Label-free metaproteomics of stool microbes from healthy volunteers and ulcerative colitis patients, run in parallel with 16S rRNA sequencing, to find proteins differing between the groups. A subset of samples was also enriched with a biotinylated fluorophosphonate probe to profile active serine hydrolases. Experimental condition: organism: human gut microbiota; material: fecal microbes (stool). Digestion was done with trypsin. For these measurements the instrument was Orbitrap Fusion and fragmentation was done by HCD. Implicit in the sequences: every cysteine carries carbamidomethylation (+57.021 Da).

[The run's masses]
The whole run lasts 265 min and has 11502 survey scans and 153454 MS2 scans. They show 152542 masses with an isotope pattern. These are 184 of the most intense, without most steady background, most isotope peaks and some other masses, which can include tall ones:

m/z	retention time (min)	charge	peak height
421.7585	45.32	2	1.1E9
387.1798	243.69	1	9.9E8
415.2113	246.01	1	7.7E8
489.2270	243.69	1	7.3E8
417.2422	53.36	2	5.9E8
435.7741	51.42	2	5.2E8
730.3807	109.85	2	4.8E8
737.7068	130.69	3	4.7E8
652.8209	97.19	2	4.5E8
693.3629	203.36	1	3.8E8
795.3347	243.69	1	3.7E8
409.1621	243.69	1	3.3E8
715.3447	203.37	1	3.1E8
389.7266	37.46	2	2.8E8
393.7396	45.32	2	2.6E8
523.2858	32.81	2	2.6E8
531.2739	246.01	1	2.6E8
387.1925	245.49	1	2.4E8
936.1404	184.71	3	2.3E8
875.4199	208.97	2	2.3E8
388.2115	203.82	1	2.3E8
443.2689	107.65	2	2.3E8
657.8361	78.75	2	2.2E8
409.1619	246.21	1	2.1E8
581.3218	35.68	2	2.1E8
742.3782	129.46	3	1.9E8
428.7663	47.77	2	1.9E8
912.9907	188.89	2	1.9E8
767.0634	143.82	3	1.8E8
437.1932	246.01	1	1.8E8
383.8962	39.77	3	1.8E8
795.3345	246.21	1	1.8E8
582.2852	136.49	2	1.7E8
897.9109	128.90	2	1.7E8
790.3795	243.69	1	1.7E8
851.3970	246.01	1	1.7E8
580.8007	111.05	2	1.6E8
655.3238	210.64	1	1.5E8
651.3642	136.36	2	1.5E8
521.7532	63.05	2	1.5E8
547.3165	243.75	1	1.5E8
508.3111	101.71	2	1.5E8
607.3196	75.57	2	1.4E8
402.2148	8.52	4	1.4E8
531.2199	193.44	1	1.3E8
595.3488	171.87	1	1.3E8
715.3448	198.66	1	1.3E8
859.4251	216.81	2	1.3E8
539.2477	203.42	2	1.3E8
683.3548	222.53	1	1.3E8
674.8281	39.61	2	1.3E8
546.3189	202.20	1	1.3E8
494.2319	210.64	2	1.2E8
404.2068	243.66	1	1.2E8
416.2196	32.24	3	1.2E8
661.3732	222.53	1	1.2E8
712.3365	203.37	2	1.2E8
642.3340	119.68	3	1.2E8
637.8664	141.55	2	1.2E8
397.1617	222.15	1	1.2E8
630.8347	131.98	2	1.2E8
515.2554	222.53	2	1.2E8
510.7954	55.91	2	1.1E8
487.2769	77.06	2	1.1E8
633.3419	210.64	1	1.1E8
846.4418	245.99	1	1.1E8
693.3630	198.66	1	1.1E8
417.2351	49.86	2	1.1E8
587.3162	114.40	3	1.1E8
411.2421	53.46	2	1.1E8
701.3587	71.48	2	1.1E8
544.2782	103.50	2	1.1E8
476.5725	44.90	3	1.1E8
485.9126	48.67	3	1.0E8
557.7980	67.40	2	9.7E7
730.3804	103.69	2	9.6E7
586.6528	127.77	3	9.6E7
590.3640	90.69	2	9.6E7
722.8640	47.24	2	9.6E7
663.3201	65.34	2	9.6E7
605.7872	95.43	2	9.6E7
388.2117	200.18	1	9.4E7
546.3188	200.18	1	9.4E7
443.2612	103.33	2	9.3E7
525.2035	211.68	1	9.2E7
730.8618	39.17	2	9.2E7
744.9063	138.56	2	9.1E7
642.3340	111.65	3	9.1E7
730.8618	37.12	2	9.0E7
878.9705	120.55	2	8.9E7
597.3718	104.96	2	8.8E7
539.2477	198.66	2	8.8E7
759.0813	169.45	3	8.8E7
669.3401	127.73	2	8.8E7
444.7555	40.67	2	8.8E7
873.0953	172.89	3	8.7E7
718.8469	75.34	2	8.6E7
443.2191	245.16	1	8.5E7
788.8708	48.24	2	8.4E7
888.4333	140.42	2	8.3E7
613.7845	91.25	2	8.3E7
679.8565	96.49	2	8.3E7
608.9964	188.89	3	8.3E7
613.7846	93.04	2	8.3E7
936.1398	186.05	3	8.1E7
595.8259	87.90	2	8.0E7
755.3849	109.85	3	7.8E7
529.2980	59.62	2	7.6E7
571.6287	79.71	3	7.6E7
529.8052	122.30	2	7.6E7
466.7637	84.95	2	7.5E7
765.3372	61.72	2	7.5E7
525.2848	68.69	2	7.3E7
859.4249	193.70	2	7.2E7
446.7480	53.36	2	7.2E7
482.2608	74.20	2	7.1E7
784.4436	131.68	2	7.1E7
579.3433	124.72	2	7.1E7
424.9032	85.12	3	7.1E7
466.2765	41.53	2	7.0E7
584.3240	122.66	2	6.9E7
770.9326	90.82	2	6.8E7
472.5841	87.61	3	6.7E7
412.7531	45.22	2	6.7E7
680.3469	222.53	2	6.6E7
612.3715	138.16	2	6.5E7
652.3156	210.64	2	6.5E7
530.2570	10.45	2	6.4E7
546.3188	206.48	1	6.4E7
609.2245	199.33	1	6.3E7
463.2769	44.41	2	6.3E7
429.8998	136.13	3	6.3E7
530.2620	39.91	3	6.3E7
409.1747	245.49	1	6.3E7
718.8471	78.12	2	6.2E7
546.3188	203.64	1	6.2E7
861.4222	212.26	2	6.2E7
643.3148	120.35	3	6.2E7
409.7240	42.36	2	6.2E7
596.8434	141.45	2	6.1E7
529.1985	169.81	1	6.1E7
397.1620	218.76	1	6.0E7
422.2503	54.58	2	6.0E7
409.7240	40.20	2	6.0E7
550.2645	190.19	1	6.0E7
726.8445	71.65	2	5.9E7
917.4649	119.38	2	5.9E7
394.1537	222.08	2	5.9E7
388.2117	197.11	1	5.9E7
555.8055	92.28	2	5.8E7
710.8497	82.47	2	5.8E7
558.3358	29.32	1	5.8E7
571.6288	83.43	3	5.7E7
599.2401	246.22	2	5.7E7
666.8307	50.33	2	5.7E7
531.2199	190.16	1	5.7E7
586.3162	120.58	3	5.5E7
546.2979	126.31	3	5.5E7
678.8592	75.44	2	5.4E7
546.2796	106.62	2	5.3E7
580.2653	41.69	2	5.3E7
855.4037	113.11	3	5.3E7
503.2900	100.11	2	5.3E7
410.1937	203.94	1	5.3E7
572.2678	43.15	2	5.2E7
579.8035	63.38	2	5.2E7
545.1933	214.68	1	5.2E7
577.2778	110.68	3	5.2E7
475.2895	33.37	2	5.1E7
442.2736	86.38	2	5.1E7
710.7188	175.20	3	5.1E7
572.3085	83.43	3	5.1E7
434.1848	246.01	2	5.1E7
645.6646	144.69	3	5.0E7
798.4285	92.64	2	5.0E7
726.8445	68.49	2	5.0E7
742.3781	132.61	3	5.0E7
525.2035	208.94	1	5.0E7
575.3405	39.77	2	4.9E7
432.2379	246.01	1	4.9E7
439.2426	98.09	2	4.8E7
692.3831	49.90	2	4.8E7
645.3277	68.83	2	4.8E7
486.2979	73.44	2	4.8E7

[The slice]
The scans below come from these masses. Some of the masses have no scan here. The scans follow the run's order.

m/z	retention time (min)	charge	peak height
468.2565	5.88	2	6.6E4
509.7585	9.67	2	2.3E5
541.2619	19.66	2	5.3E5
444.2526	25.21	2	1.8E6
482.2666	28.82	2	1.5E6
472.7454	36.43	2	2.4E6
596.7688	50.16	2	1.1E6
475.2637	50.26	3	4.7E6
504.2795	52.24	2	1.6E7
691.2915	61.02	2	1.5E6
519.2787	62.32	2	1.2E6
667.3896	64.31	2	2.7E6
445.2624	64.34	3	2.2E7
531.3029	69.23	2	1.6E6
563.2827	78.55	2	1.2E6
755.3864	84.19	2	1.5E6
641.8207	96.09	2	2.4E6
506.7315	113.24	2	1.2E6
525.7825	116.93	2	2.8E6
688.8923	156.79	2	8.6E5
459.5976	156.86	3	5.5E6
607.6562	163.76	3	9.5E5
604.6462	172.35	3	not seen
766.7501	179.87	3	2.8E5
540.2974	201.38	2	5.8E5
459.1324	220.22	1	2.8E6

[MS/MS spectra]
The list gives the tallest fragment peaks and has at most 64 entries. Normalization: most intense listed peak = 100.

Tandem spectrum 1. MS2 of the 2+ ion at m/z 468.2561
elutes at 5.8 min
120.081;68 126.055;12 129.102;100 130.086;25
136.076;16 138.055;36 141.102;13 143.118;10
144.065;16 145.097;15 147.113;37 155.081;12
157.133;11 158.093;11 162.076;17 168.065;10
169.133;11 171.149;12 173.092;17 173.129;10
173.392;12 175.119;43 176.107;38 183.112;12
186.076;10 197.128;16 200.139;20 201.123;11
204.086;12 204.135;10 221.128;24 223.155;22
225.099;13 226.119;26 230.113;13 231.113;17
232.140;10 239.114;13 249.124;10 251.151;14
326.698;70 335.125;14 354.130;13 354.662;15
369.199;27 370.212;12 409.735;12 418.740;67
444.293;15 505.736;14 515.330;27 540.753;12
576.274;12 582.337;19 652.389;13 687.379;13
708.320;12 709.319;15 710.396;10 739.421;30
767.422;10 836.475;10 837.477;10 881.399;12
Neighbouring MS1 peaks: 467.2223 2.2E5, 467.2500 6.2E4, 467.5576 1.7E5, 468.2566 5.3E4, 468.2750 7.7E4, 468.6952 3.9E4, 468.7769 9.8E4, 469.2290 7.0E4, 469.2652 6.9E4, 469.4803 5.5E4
Leading candidate: PAGGAPPAAAR 30% / PAGPGAAAAPR 15% / PAGGAPAAPRA 5%
Fragment annotation, assuming the first: 141.102 a2 | 158.093 y1-17 | 175.119 y1 | 226.119 b3 | 582.337 y6 | 710.396 y8 | 767.422 y9

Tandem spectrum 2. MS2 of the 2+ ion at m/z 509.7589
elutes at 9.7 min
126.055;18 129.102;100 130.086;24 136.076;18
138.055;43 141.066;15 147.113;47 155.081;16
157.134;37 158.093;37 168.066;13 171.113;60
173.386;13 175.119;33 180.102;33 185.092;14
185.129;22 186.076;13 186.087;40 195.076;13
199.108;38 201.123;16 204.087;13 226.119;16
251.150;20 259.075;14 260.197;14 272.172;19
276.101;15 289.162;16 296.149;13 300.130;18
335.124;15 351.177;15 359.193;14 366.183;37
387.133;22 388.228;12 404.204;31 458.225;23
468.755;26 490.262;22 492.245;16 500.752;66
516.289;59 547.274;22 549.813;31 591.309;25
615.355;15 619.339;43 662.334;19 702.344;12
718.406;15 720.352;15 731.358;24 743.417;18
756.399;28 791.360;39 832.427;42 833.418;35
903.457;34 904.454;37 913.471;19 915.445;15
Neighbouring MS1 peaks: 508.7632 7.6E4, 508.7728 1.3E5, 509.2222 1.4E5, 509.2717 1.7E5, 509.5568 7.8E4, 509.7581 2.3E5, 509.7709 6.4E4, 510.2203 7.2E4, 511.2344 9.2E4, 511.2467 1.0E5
Leading candidate: QM[Oxidation]QVGAVGGR 99%
Fragment annotation: 158.093 y1-17 | 175.119 y1 | 259.075 b2-17 | 276.101 b2 | 289.162 y3 | 387.133 b3-17 | 388.228 y4 | 500.752 p-18^2 | 516.289 y6 | 615.355 y7 | 743.417 y8

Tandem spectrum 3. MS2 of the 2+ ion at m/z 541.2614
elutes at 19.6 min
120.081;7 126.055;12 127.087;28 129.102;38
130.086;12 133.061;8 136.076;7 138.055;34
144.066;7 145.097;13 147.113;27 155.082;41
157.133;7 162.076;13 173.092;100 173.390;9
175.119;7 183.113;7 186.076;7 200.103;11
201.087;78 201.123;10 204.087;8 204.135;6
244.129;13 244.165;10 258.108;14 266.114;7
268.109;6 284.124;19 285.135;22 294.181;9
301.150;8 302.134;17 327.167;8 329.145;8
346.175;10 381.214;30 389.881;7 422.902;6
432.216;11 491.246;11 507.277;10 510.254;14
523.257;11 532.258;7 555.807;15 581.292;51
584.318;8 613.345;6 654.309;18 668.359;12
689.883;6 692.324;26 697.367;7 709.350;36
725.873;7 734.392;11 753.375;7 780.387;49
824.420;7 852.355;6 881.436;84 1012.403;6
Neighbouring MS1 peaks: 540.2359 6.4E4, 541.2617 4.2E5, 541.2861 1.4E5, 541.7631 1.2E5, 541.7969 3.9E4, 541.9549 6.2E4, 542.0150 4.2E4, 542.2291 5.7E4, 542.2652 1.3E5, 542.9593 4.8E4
Leading candidate: AGEAVYSEAGK 70% / AEGAVYSEAGK 20%
Fragment annotation, assuming the first: 129.102 y1-18 | 130.086 y1-17 | 136.076 immonium Y | 147.113 y1 | 204.135 y2 | 258.108 b3 | 301.150 a4 | 329.145 b4 | 491.246 y5 | 532.258 p-18^2 | 654.309 y6 | 753.375 y7 | 824.420 y8

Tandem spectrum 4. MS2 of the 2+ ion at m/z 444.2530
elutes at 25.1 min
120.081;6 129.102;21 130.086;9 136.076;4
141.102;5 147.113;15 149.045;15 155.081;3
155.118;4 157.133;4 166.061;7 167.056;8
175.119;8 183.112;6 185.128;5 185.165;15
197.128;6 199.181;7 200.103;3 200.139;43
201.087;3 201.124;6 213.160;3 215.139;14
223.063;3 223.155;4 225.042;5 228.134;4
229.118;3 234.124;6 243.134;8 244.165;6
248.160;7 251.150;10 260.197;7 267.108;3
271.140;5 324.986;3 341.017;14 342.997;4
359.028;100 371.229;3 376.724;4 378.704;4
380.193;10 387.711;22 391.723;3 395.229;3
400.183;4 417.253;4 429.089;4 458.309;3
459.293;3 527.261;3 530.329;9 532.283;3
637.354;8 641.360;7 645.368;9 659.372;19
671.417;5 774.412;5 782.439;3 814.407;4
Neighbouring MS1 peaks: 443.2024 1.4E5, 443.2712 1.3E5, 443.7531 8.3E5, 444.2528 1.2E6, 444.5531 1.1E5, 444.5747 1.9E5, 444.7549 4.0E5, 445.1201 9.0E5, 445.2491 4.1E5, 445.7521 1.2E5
Leading candidate: LHEIFTK 99%
Fragment annotation: 120.081 immonium F | 129.102 y1-18 | 130.086 y1-17 | 147.113 y1 | 223.155 a2 | 248.160 y2 | 251.150 b2 | 378.704 y6-18^2 | 380.193 b3 | 387.711 y6^2 | 395.229 y3 | 637.354 y5 | 774.412 y6

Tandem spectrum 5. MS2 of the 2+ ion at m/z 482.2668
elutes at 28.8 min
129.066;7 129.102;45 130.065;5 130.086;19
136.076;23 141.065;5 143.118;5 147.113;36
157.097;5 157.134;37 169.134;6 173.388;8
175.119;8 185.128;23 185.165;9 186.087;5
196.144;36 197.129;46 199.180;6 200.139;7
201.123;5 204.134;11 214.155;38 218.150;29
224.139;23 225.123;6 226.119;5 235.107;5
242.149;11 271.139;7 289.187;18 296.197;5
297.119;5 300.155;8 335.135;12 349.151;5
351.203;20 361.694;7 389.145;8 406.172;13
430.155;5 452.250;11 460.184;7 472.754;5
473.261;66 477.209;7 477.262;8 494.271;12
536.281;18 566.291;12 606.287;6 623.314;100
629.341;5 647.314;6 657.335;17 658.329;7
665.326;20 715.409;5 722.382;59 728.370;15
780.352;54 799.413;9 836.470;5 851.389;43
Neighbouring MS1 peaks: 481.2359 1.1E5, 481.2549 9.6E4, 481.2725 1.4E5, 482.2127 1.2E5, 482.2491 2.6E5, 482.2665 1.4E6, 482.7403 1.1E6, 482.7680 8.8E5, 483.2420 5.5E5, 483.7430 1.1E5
Leading candidate: QLVGNYAAK 99%
Fragment annotation: 129.102 y1-18 | 130.086 y1-17 | 136.076 immonium Y | 147.113 y1 | 157.097 VG internal | 200.139 y2-18 | 201.123 y2-17 | 214.155 a2 | 218.150 y2 | 224.139 b2-18 | 225.123 b2-17 | 235.107 YA internal | 242.149 b2 | 271.139 VGN internal | 289.187 y3 | 335.135 GNY internal | 349.151 NYA internal | 361.694 y7^2 | 406.172 GNYA internal | 452.250 y4 | 473.261 p-18^2 | 494.271 b5-18 | 566.291 y5 | 606.287 y6-17 | 623.314 y6 | 657.335 b6-18 | 722.382 y7 | 728.370 b7-18 | 799.413 b8-18

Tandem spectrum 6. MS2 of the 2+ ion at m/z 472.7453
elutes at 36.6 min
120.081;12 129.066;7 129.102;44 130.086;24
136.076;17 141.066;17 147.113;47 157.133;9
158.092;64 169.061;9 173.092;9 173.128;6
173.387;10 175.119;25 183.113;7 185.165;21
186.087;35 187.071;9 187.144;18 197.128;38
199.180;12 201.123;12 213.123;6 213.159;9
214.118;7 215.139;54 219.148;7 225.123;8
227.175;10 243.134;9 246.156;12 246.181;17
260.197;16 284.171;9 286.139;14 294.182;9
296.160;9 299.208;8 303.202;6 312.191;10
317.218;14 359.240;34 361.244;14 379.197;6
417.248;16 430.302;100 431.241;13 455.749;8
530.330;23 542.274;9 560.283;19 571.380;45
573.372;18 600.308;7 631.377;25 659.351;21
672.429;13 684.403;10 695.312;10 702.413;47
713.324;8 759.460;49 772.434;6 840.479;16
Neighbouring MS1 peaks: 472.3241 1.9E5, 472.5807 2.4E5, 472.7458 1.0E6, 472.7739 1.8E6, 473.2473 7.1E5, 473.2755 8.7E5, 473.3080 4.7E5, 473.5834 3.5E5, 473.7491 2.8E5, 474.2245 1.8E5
Leading candidate: GDLVEFHK 90%
Fragment annotation: 120.081 immonium F | 129.102 y1-18 | 130.086 y1-17 | 147.113 y1 | 284.171 y2 | 286.139 b3 | 431.241 y3 | 542.274 y4-18 | 560.283 y4 | 659.351 y5 | 772.434 y6

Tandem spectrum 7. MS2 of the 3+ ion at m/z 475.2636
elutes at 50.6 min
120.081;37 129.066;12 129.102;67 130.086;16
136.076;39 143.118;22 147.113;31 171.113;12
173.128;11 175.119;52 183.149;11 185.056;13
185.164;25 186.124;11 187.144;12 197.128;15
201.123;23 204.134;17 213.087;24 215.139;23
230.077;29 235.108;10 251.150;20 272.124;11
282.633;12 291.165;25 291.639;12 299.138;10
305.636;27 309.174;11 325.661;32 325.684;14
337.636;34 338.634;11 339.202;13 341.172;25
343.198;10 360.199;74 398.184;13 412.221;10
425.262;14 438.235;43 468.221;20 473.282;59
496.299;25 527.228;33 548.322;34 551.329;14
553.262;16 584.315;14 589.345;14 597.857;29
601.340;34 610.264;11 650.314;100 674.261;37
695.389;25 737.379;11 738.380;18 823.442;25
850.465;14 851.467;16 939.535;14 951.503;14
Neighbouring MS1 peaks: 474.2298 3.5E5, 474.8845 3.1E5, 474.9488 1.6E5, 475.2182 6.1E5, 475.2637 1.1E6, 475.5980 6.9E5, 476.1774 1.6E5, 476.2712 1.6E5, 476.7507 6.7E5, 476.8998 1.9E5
Leading candidate: DNVRPLQQLGQR 99%
Fragment annotation: 175.119 y1 | 230.077 b2 | 339.202 PLQ internal | 360.199 y3 | 412.221 b7^2 | 468.221 b4-17 | 473.282 y4 | 548.322 y9^2 | 584.315 y5-17 | 589.345 y10-17^2 | 597.857 y10^2 | 601.340 y5 | 695.389 b6 | 823.442 b7 | 939.535 y8 | 951.503 b8

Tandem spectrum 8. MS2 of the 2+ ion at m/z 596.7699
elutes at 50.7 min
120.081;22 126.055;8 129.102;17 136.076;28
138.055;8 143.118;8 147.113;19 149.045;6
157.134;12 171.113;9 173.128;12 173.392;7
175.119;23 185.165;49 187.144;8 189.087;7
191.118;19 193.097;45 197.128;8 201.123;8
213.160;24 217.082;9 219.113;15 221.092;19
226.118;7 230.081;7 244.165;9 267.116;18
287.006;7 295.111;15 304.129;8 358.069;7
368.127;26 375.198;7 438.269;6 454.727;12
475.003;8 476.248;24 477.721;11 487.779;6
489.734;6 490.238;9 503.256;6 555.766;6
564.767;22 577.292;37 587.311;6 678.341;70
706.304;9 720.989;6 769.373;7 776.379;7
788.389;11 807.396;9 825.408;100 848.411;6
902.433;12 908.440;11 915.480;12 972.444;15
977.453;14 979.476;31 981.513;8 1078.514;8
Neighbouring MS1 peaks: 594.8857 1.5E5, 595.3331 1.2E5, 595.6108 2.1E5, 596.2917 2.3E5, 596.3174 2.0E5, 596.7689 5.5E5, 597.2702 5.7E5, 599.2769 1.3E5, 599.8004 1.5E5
Leading candidate: GYM[Oxidation]FTTTAER 99%
Fragment annotation: 120.081 immonium F | 136.076 immonium Y | 175.119 y1 | 193.097 a2 | 221.092 b2 | 267.116 M[Oxidation]F-28 internal | 295.111 M[Oxidation]F internal | 304.129 b3-64 | 368.127 b3 | 375.198 y3 | 476.248 y4 | 477.721 y8-18^2 | 564.767 p-64^2 | 577.292 y5 | 678.341 y6 | 807.396 y7-18 | 825.408 y7 | 908.440 y8-64 | 972.444 y8

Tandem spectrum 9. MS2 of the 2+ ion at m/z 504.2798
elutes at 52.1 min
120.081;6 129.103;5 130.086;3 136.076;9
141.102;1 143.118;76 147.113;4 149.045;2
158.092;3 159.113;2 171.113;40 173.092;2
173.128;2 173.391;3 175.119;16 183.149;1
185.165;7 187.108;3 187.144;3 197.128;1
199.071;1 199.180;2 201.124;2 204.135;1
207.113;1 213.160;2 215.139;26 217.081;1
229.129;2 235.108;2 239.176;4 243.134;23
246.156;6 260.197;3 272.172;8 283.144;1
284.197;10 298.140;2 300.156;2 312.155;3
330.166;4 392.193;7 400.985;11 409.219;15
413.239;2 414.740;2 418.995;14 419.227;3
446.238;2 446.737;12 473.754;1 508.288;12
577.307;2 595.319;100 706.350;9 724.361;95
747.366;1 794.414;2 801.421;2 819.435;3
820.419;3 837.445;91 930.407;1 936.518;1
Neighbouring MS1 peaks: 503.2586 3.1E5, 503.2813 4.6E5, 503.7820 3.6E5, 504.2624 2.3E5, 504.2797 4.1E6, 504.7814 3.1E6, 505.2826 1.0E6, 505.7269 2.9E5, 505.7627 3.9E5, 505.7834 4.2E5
Leading candidate: AVIESVYAR 99%
Fragment annotation: 136.076 immonium Y | 143.118 a2 | 158.092 y1-17 | 159.113 SV-28 internal | 171.113 b2 | 175.119 y1 | 185.165 VI-28 internal | 187.108 SV internal | 199.071 ES-18 internal | 207.113 YA-28 internal | 213.160 VI internal | 215.139 IE-28 internal | 217.081 ES internal | 229.129 y2-17 | 235.108 YA internal | 243.134 IE internal | 246.156 y2 | 284.197 b3 | 312.155 IES-18 internal | 330.166 IES internal | 392.193 y3-17 | 409.219 y3 | 413.239 b4 | 419.227 y7^2 | 508.288 y4 | 577.307 y5-18 | 595.319 y5 | 706.350 y6-18 | 724.361 y6 | 819.435 y7-18 | 820.419 y7-17 | 837.445 y7 | 936.518 y8

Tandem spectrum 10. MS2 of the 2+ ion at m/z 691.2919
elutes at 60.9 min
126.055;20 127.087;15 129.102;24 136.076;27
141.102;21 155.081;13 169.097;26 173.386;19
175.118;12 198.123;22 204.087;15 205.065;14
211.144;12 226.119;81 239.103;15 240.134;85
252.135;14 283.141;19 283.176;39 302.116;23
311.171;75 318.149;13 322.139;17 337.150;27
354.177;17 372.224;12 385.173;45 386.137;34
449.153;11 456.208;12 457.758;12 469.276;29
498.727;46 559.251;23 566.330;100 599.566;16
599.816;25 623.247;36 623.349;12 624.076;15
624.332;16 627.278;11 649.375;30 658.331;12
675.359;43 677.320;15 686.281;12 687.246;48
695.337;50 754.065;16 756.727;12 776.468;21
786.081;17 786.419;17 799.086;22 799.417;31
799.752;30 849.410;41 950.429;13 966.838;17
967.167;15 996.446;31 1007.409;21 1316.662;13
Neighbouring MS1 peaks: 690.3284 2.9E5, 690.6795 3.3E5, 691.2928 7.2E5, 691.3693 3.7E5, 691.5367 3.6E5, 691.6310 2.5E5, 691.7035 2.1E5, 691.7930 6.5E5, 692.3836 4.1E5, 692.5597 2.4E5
Leading candidate: APAAPATDPGM[Oxidation]M[Oxidation]GY 99%
Fragment annotation: 136.076 immonium Y | 141.102 a2 | 169.097 b2 | 239.103 y2 | 240.134 b3 | 283.176 a4 | 302.116 PGM[Oxidation] internal | 311.171 b4 | 322.139 y3-64 | 385.173 PATD internal | 386.137 y3 | 449.153 PGM[Oxidation]M[Oxidation] internal | 623.247 y6-64 | 677.320 b8-18 | 687.246 y6 | 695.337 b8 | 849.410 b10 | 996.446 b11 | 1007.409 y10-64

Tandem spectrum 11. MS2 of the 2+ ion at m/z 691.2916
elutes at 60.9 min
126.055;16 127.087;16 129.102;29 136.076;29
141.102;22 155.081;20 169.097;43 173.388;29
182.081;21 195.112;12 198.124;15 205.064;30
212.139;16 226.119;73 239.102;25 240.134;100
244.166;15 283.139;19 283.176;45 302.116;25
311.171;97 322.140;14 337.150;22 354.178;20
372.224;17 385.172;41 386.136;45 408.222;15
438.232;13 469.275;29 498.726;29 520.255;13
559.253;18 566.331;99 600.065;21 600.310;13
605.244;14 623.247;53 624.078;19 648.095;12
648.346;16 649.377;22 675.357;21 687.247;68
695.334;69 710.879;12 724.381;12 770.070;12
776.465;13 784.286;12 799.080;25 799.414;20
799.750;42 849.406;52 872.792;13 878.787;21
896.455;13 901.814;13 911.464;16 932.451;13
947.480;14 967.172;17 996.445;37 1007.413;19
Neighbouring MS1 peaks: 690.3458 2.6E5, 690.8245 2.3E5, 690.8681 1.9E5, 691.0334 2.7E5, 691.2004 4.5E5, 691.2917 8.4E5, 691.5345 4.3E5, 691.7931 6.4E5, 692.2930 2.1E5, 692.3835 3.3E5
The same precursor as scan 10 and at about the same time. Shared peaks include scan 10's b3, b4, b8, b10, b11, y2, y3 and y6.
Leading candidate: APAAPATDPGM[Oxidation]M[Oxidation]GY 99%
Fragment annotation: 136.076 immonium Y | 141.102 a2 | 169.097 b2 | 182.081 y1 | 212.139 a3 | 239.102 y2 | 240.134 b3 | 283.176 a4 | 302.116 PGM[Oxidation] internal | 311.171 b4 | 322.140 y3-64 | 385.172 PATD internal | 386.136 y3 | 408.222 b5 | 623.247 y6-64 | 687.247 y6 | 695.334 b8 | 849.406 b10 | 932.451 b11-64 | 996.445 b11 | 1007.413 y10-64

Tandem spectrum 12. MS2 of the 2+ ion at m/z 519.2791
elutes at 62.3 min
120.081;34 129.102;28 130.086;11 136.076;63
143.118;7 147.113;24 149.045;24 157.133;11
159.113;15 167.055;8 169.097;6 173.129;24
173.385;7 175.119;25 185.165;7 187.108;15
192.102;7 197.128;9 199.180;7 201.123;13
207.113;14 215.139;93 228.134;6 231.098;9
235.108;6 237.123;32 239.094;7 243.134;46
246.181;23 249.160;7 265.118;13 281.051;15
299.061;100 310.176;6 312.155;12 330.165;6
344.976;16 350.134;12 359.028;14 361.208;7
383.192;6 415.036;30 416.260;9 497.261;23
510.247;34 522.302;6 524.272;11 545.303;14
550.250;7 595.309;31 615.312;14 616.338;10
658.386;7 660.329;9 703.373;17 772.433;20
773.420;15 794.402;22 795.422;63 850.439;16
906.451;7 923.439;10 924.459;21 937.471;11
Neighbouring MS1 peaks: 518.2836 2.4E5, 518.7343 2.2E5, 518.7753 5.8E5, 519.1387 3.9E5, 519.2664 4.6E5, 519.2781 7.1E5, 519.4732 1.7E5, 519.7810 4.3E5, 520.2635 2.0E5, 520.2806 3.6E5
Leading candidate: LESIAYDVK 99%
Fragment annotation: 129.102 y1-18 | 130.086 y1-17 | 136.076 immonium Y | 147.113 y1 | 215.139 a2 | 243.134 b2 | 246.181 y2 | 312.155 b3-18 | 330.165 b3 | 350.134 AYD internal | 361.208 y3 | 524.272 y4 | 595.309 y5 | 795.422 y7 | 906.451 y8-18 | 924.459 y8

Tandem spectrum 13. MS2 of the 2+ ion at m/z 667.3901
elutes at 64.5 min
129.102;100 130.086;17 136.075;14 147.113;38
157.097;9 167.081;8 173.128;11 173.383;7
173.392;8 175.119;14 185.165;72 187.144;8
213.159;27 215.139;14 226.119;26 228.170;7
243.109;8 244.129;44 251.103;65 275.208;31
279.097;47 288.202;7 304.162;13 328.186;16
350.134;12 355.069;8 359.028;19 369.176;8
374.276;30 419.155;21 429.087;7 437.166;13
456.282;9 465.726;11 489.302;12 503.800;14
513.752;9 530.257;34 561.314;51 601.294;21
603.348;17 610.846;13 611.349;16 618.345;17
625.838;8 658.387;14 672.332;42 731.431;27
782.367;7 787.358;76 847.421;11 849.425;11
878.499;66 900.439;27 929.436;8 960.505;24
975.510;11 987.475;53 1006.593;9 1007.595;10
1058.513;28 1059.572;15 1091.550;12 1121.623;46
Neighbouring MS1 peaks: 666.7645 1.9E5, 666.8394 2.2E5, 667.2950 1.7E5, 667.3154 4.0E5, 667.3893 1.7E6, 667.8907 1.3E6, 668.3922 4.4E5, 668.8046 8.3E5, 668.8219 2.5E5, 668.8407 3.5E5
Leading candidate: LVDKFLEDVKK 99%
Fragment annotation: 129.102 y1-18 | 130.086 y1-17 | 147.113 y1 | 185.165 a2 | 213.159 b2 | 275.208 y2 | 328.186 b3 | 374.276 y3 | 456.282 b4 | 489.302 y4 | 503.800 y8^2 | 561.314 y9^2 | 603.348 b5 | 610.846 y10^2 | 611.349 y10^2 iso1 | 618.345 y5 | 658.387 p-18^2 | 731.431 y6 | 878.499 y7 | 960.505 b8 | 1006.593 y8 | 1007.595 y8 iso1 | 1059.572 b9 | 1121.623 y9

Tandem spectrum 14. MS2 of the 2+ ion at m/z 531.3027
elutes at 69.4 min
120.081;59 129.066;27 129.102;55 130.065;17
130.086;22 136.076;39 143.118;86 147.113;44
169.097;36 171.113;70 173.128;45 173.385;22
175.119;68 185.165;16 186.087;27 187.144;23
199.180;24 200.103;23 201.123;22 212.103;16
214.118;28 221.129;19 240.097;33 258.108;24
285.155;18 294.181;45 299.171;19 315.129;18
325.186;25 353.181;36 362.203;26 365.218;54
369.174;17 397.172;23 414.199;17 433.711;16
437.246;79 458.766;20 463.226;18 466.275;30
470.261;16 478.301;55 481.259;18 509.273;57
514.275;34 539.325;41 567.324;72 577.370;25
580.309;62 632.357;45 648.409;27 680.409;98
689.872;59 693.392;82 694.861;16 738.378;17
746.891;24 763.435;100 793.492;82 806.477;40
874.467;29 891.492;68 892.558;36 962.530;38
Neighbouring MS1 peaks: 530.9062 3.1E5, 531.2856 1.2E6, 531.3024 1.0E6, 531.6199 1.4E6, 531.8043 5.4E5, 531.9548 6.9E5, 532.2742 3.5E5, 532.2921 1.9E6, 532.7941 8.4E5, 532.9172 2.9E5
Leading candidate: VAQDAVIAFK 99%
Fragment annotation: 120.081 immonium F | 129.102 y1-18 | 130.086 y1-17 | 143.118 a2 | 147.113 y1 | 171.113 b2 | 294.181 y2 | 299.171 b3 | 315.129 AQD internal | 365.218 y3 | 397.172 b4-17 | 414.199 b4 | 437.246 y8-18^2 | 478.301 y4 | 577.370 y5 | 648.409 y6 | 763.435 y7 | 874.467 y8-17 | 891.492 y8 | 962.530 y9
Another precursor seems to contribute: VNDGEGQVLLTYKR, charge 3, m/z 531.29; its peaks: 175.119 y1 | 214.118 b2 | 466.275 y3 | 567.324 y4 | 680.409 y5 | 793.492 y6 | 892.558 y7

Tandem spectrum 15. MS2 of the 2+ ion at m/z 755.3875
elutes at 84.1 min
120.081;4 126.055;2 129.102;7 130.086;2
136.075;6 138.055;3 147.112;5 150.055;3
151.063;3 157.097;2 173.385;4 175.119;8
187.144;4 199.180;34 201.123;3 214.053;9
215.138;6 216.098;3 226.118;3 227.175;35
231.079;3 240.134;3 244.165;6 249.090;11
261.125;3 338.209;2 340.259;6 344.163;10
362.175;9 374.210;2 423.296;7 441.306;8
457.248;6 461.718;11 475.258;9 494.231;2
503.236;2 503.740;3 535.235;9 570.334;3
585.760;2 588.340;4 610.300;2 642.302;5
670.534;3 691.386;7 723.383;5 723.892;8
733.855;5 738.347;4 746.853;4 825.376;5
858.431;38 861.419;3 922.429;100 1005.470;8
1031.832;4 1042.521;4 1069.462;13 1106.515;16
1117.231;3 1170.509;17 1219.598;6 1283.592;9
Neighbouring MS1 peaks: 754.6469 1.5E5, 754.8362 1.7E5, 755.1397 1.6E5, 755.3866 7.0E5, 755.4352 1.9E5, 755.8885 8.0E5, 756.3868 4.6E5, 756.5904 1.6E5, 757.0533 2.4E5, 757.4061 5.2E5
Leading candidate: LIITM[Oxidation]PSSM[Oxidation]SLER 99%
Fragment annotation: 175.119 y1 | 187.144 IT-28 internal | 199.180 a2 | 201.123 SL internal | 215.138 IT internal | 227.175 b2 | 231.079 TM[Oxidation]-18 internal | 249.090 TM[Oxidation] internal | 340.259 b3 | 344.163 ITM[Oxidation]-18 internal | 362.175 ITM[Oxidation] internal | 423.296 b4-18 | 441.306 b4 | 461.718 y8^2 | 475.258 IITM[Oxidation] internal | 503.236 y9-64^2 | 503.740 y9-64^2 iso1 | 535.235 y9^2 | 570.334 b5-18 | 585.760 y10^2 | 588.340 b5 | 610.300 y11-64^2 | 642.302 y11^2 | 723.383 p-64^2 | 738.347 y6 | 825.376 y7 | 858.431 y8-64 | 922.429 y8 | 1005.470 y9-64 | 1069.462 y9 | 1106.515 y10-64 | 1170.509 y10 | 1219.598 y11-64 | 1283.592 y11

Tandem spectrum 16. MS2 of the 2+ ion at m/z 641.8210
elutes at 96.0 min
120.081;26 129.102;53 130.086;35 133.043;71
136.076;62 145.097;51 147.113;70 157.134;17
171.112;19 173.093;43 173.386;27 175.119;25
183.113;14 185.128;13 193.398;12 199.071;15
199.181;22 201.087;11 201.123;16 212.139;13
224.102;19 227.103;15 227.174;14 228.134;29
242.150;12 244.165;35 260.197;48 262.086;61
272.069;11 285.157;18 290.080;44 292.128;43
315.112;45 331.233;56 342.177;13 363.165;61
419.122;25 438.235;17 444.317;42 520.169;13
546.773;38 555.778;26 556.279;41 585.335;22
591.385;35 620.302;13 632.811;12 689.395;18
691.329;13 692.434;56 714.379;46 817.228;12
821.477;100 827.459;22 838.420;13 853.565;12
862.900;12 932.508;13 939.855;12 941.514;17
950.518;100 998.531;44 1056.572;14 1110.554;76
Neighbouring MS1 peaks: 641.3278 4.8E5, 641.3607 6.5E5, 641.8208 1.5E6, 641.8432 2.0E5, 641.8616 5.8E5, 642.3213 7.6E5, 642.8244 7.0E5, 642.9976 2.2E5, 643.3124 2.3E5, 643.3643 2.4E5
Leading candidate: ATCEETFLAIK 99%
Fragment annotation: 120.081 immonium F | 129.102 y1-18 | 130.086 y1-17 | 133.043 immonium C(cam) | 145.097 a2 | 147.113 y1 | 157.134 LA-28 internal | 173.093 b2 | 185.128 LA internal | 260.197 y2 | 262.086 TC internal | 272.069 CE-18 internal | 290.080 CE internal | 315.112 b3-18 | 331.233 y3 | 419.122 CEE internal | 444.317 y4 | 520.169 TCEE internal | 546.773 y9-18^2 | 555.778 y9^2 | 591.385 y5 | 632.811 p-18^2 | 692.434 y6 | 821.477 y7 | 932.508 y8-18 | 950.518 y8 | 1110.554 y9

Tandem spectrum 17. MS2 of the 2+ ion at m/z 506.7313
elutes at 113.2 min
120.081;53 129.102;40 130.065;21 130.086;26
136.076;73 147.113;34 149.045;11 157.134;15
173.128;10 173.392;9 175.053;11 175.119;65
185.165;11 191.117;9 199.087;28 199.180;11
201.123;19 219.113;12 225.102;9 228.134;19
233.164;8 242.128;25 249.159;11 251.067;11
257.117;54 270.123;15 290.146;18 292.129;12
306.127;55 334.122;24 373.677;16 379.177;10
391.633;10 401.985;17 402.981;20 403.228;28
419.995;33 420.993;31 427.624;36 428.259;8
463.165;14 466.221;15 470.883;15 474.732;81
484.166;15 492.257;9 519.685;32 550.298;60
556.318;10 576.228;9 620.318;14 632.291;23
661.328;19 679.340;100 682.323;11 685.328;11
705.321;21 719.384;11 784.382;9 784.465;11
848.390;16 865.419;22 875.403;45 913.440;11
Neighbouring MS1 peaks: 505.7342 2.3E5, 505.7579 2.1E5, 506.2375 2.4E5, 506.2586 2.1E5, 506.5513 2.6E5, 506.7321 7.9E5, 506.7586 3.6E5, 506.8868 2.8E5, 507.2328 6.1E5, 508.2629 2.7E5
Leading candidate: M[Oxidation]WEFLDR 99%
Fragment annotation: 120.081 immonium F | 175.119 y1 | 270.123 b2-64 | 290.146 y2 | 306.127 a2 | 334.122 b2 | 403.228 y3 | 463.165 b3 | 474.732 p-64^2 | 550.298 y4 | 661.328 y5-18 | 679.340 y5 | 848.390 y6-17 | 865.419 y6

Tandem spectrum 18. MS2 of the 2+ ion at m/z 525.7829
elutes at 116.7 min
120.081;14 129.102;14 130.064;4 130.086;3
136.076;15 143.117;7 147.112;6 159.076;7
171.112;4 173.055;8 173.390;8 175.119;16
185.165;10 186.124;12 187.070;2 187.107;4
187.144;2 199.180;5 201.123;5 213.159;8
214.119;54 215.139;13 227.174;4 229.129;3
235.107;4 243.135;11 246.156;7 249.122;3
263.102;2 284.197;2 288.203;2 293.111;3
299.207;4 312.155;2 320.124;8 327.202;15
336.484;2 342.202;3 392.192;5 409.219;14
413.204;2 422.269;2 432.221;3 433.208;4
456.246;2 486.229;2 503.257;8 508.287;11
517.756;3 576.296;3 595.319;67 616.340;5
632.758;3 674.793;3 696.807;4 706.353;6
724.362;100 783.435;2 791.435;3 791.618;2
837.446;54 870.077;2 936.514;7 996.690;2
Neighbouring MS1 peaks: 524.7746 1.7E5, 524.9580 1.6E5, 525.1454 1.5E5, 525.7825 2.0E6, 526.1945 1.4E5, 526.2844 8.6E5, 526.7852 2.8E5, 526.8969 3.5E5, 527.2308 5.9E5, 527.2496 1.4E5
Compared with scan 9, the neutral mass is about 43.01 Da heavier. Recurring here: scan 9's y1, y2, y3, y4, y5, y6, y7 and y8. Moved by the same mass: that scan's b2 to 214.119, b3 to 327.202, b4 to 456.246.
Leading candidate: [Carbamyl]-AVIESVYAR 85%
Fragment annotation: 136.076 immonium Y | 175.119 y1 | 185.165 VI-28 internal | 186.124 a2 | 187.107 SV internal | 213.159 VI internal | 214.119 b2 | 215.139 IE-28 internal | 229.129 y2-17 | 235.107 YA internal | 243.135 IE internal | 246.156 y2 | 299.207 a3 | 327.202 b3 | 342.202 VIE internal | 392.192 y3-17 | 409.219 y3 | 456.246 b4 | 508.287 y4 | 595.319 y5 | 706.353 y6-18 | 724.362 y6 | 837.446 y7 | 936.514 y8

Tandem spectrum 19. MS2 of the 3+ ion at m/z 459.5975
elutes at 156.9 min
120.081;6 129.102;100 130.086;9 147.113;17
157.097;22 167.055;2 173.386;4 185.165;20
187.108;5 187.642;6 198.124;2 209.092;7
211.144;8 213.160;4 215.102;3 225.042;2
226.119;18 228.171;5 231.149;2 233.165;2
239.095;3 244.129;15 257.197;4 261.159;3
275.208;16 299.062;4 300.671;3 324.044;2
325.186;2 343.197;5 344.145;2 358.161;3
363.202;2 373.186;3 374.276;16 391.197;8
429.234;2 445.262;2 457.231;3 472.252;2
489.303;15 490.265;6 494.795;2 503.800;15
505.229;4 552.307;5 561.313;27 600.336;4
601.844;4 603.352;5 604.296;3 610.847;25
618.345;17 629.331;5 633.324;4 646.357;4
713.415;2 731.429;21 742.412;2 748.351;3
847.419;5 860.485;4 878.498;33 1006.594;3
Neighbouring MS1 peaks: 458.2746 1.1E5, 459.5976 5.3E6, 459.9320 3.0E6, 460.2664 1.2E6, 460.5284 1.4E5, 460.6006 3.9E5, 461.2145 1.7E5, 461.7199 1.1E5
Relative to scan 13, the neutral mass is about 43.01 Da heavier. The peaks in common include scan 13's y4, y5, y6, y7, y8, y8^2, y9^2 and y10^2. Shifted by that mass: that scan's b5 to 646.357.
Leading candidate: [Carbamyl]-LVDKFLEDVKK 90%
Fragment annotation: 120.081 immonium F | 129.102 a1 | 130.086 y1-17 | 147.113 y1 | 157.097 b1 | 187.108 VD-28 internal | 187.642 y3^2 | 215.102 VD internal | 228.171 a2 | 233.165 FL-28 internal | 244.129 DK internal | 257.197 y2-18 | 261.159 FL internal | 275.208 y2 | 300.671 y5-18^2 | 343.197 a3 | 344.145 EDV internal | 358.161 LED internal | 374.276 y3 | 391.197 DKF internal | 457.231 LEDV internal | 489.303 y4 | 490.265 VDKF internal | 494.795 y8-18^2 | 503.800 y8^2 | 505.229 FLED internal | 552.307 y9-18^2 | 561.313 y9^2 | 600.336 y5-18 | 601.844 y10-18^2 | 610.847 y10^2 | 618.345 y5 | 629.331 b5-17 | 646.357 b5 | 713.415 y6-18 | 731.429 y6 | 742.412 b6-17 | 860.485 y7-18 | 878.498 y7 | 1006.594 y8

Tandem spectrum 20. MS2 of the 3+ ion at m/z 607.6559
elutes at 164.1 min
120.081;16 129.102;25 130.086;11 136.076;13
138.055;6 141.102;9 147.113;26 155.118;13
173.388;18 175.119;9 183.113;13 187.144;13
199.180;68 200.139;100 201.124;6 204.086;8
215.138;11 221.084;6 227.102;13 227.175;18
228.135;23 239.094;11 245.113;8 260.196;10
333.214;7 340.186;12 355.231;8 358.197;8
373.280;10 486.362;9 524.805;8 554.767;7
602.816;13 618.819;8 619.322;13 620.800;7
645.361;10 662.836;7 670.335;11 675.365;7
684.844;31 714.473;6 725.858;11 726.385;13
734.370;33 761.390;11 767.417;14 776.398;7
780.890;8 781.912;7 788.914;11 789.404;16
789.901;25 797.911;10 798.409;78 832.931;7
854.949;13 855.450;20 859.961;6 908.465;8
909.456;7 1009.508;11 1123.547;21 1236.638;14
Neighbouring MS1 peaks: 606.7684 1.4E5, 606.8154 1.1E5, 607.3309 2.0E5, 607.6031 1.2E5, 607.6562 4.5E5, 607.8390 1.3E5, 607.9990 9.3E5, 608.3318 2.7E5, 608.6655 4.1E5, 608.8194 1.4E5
Leading candidate: no reliable match

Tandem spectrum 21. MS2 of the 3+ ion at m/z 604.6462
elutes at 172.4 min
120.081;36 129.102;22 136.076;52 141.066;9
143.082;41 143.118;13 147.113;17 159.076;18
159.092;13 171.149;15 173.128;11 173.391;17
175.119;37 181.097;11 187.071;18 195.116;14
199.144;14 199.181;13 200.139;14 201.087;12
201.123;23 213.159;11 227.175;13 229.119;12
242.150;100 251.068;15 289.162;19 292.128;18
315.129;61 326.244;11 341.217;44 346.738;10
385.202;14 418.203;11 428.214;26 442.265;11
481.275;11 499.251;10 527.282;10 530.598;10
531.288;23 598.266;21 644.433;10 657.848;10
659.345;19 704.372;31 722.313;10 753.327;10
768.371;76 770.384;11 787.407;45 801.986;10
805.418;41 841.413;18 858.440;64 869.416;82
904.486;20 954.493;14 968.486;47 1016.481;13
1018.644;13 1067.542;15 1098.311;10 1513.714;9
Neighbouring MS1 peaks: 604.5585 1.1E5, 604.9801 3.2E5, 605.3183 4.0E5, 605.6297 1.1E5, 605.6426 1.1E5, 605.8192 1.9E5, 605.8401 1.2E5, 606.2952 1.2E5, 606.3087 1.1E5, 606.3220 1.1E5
Leading candidate: DAQLVAENIAQQLENR 99%
Fragment annotation: 159.076 a2 | 175.119 y1 | 187.071 b2 | 289.162 y2 | 315.129 b3 | 341.217 QLV internal | 385.202 y6-18^2 | 418.203 y3 | 428.214 b4 | 499.251 QQLE internal | 527.282 b5 | 531.288 y4 | 659.345 y5 | 770.384 y6-17 | 787.407 y6 | 841.413 b8 | 858.440 y7 | 954.493 b9

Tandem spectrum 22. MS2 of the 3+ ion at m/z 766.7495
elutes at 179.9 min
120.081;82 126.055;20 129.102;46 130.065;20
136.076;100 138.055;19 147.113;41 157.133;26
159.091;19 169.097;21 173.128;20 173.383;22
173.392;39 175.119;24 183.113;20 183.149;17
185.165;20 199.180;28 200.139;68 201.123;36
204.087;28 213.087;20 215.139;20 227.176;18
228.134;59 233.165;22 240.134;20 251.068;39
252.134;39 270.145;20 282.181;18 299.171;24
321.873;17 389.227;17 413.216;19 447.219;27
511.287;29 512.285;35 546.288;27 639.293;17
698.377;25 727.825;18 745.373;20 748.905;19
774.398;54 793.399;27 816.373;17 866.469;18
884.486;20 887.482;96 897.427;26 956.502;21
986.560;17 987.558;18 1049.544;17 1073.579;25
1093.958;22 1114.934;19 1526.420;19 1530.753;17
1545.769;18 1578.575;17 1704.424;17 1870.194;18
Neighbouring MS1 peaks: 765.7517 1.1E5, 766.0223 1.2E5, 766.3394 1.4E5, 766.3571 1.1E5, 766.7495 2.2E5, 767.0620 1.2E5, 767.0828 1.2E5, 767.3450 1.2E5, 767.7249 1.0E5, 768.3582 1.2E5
Leading candidate: NLANVTVATPATASVLDIVNADK via the M+1 peak 99%
Fragment annotation: 129.102 y1-18 | 147.113 y1 | 200.139 a2 | 228.134 b2 | 252.134 ATP-18 internal | 270.145 ATP internal | 299.171 b3 | 413.216 b4 | 447.219 y4 | 512.285 b5 | 546.288 y5 | 698.377 y14-18^2 | 748.905 y15-18^2 | 774.398 y7 | 866.469 b9-18 | 884.486 b9 | 887.482 y8 | 986.560 y9 | 987.558 y9 iso1 | 1073.579 y10

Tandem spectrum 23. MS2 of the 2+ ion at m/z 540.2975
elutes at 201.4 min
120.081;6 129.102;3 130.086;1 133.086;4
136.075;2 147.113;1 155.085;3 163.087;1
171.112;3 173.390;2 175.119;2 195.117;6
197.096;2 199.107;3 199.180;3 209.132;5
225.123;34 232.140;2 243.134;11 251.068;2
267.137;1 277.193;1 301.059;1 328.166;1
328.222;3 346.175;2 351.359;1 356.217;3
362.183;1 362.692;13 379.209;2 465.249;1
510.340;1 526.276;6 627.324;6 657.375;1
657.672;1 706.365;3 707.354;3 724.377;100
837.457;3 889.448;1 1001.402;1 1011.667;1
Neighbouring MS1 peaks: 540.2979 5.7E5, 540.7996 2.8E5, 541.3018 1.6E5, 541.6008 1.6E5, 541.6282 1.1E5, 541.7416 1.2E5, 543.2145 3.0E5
Leading candidate: [Acetyl]-SLIPTFFGR 99%
Fragment annotation: 120.081 immonium F | 171.112 PT-28 internal | 175.119 y1 | 199.107 PT internal | 225.123 b2-18 | 232.140 y2 | 243.134 b2 | 328.166 PTF-18 internal | 328.222 a3 | 346.175 PTF internal | 356.217 b3 | 362.183 y3-17 | 362.692 y6^2 | 379.209 y3 | 526.276 y4 | 627.324 y5 | 706.365 y6-18 | 707.354 y6-17 | 724.377 y6 | 837.457 y7

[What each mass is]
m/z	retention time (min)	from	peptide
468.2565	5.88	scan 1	PAGGAPPAAAR (only a guess)
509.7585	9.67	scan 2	QM[Oxidation]QVGAVGGR
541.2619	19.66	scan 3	AGEAVYSEAGK (uncertain)
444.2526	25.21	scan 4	LHEIFTK
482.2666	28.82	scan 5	QLVGNYAAK
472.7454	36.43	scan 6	GDLVEFHK
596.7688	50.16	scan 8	GYM[Oxidation]FTTTAER
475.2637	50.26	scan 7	DNVRPLQQLGQR
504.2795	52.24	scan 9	AVIESVYAR
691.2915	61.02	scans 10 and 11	APAAPATDPGM[Oxidation]M[Oxidation]GY
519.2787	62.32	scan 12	LESIAYDVK
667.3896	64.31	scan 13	LVDKFLEDVKK
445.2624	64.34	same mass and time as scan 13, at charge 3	LVDKFLEDVKK
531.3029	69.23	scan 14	VAQDAVIAFK
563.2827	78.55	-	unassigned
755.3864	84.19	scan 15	LIITM[Oxidation]PSSM[Oxidation]SLER
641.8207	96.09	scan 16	ATCEETFLAIK
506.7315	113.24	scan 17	M[Oxidation]WEFLDR
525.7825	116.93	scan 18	[Carbamyl]-AVIESVYAR
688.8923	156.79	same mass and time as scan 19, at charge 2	[Carbamyl]-LVDKFLEDVKK
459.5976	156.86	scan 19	[Carbamyl]-LVDKFLEDVKK
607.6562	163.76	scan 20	unassigned
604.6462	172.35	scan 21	DAQLVAENIAQQLENR
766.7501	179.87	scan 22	NLANVTVATPATASVLDIVNADK via the M+1 peak
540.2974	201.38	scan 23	[Acetyl]-SLIPTFFGR
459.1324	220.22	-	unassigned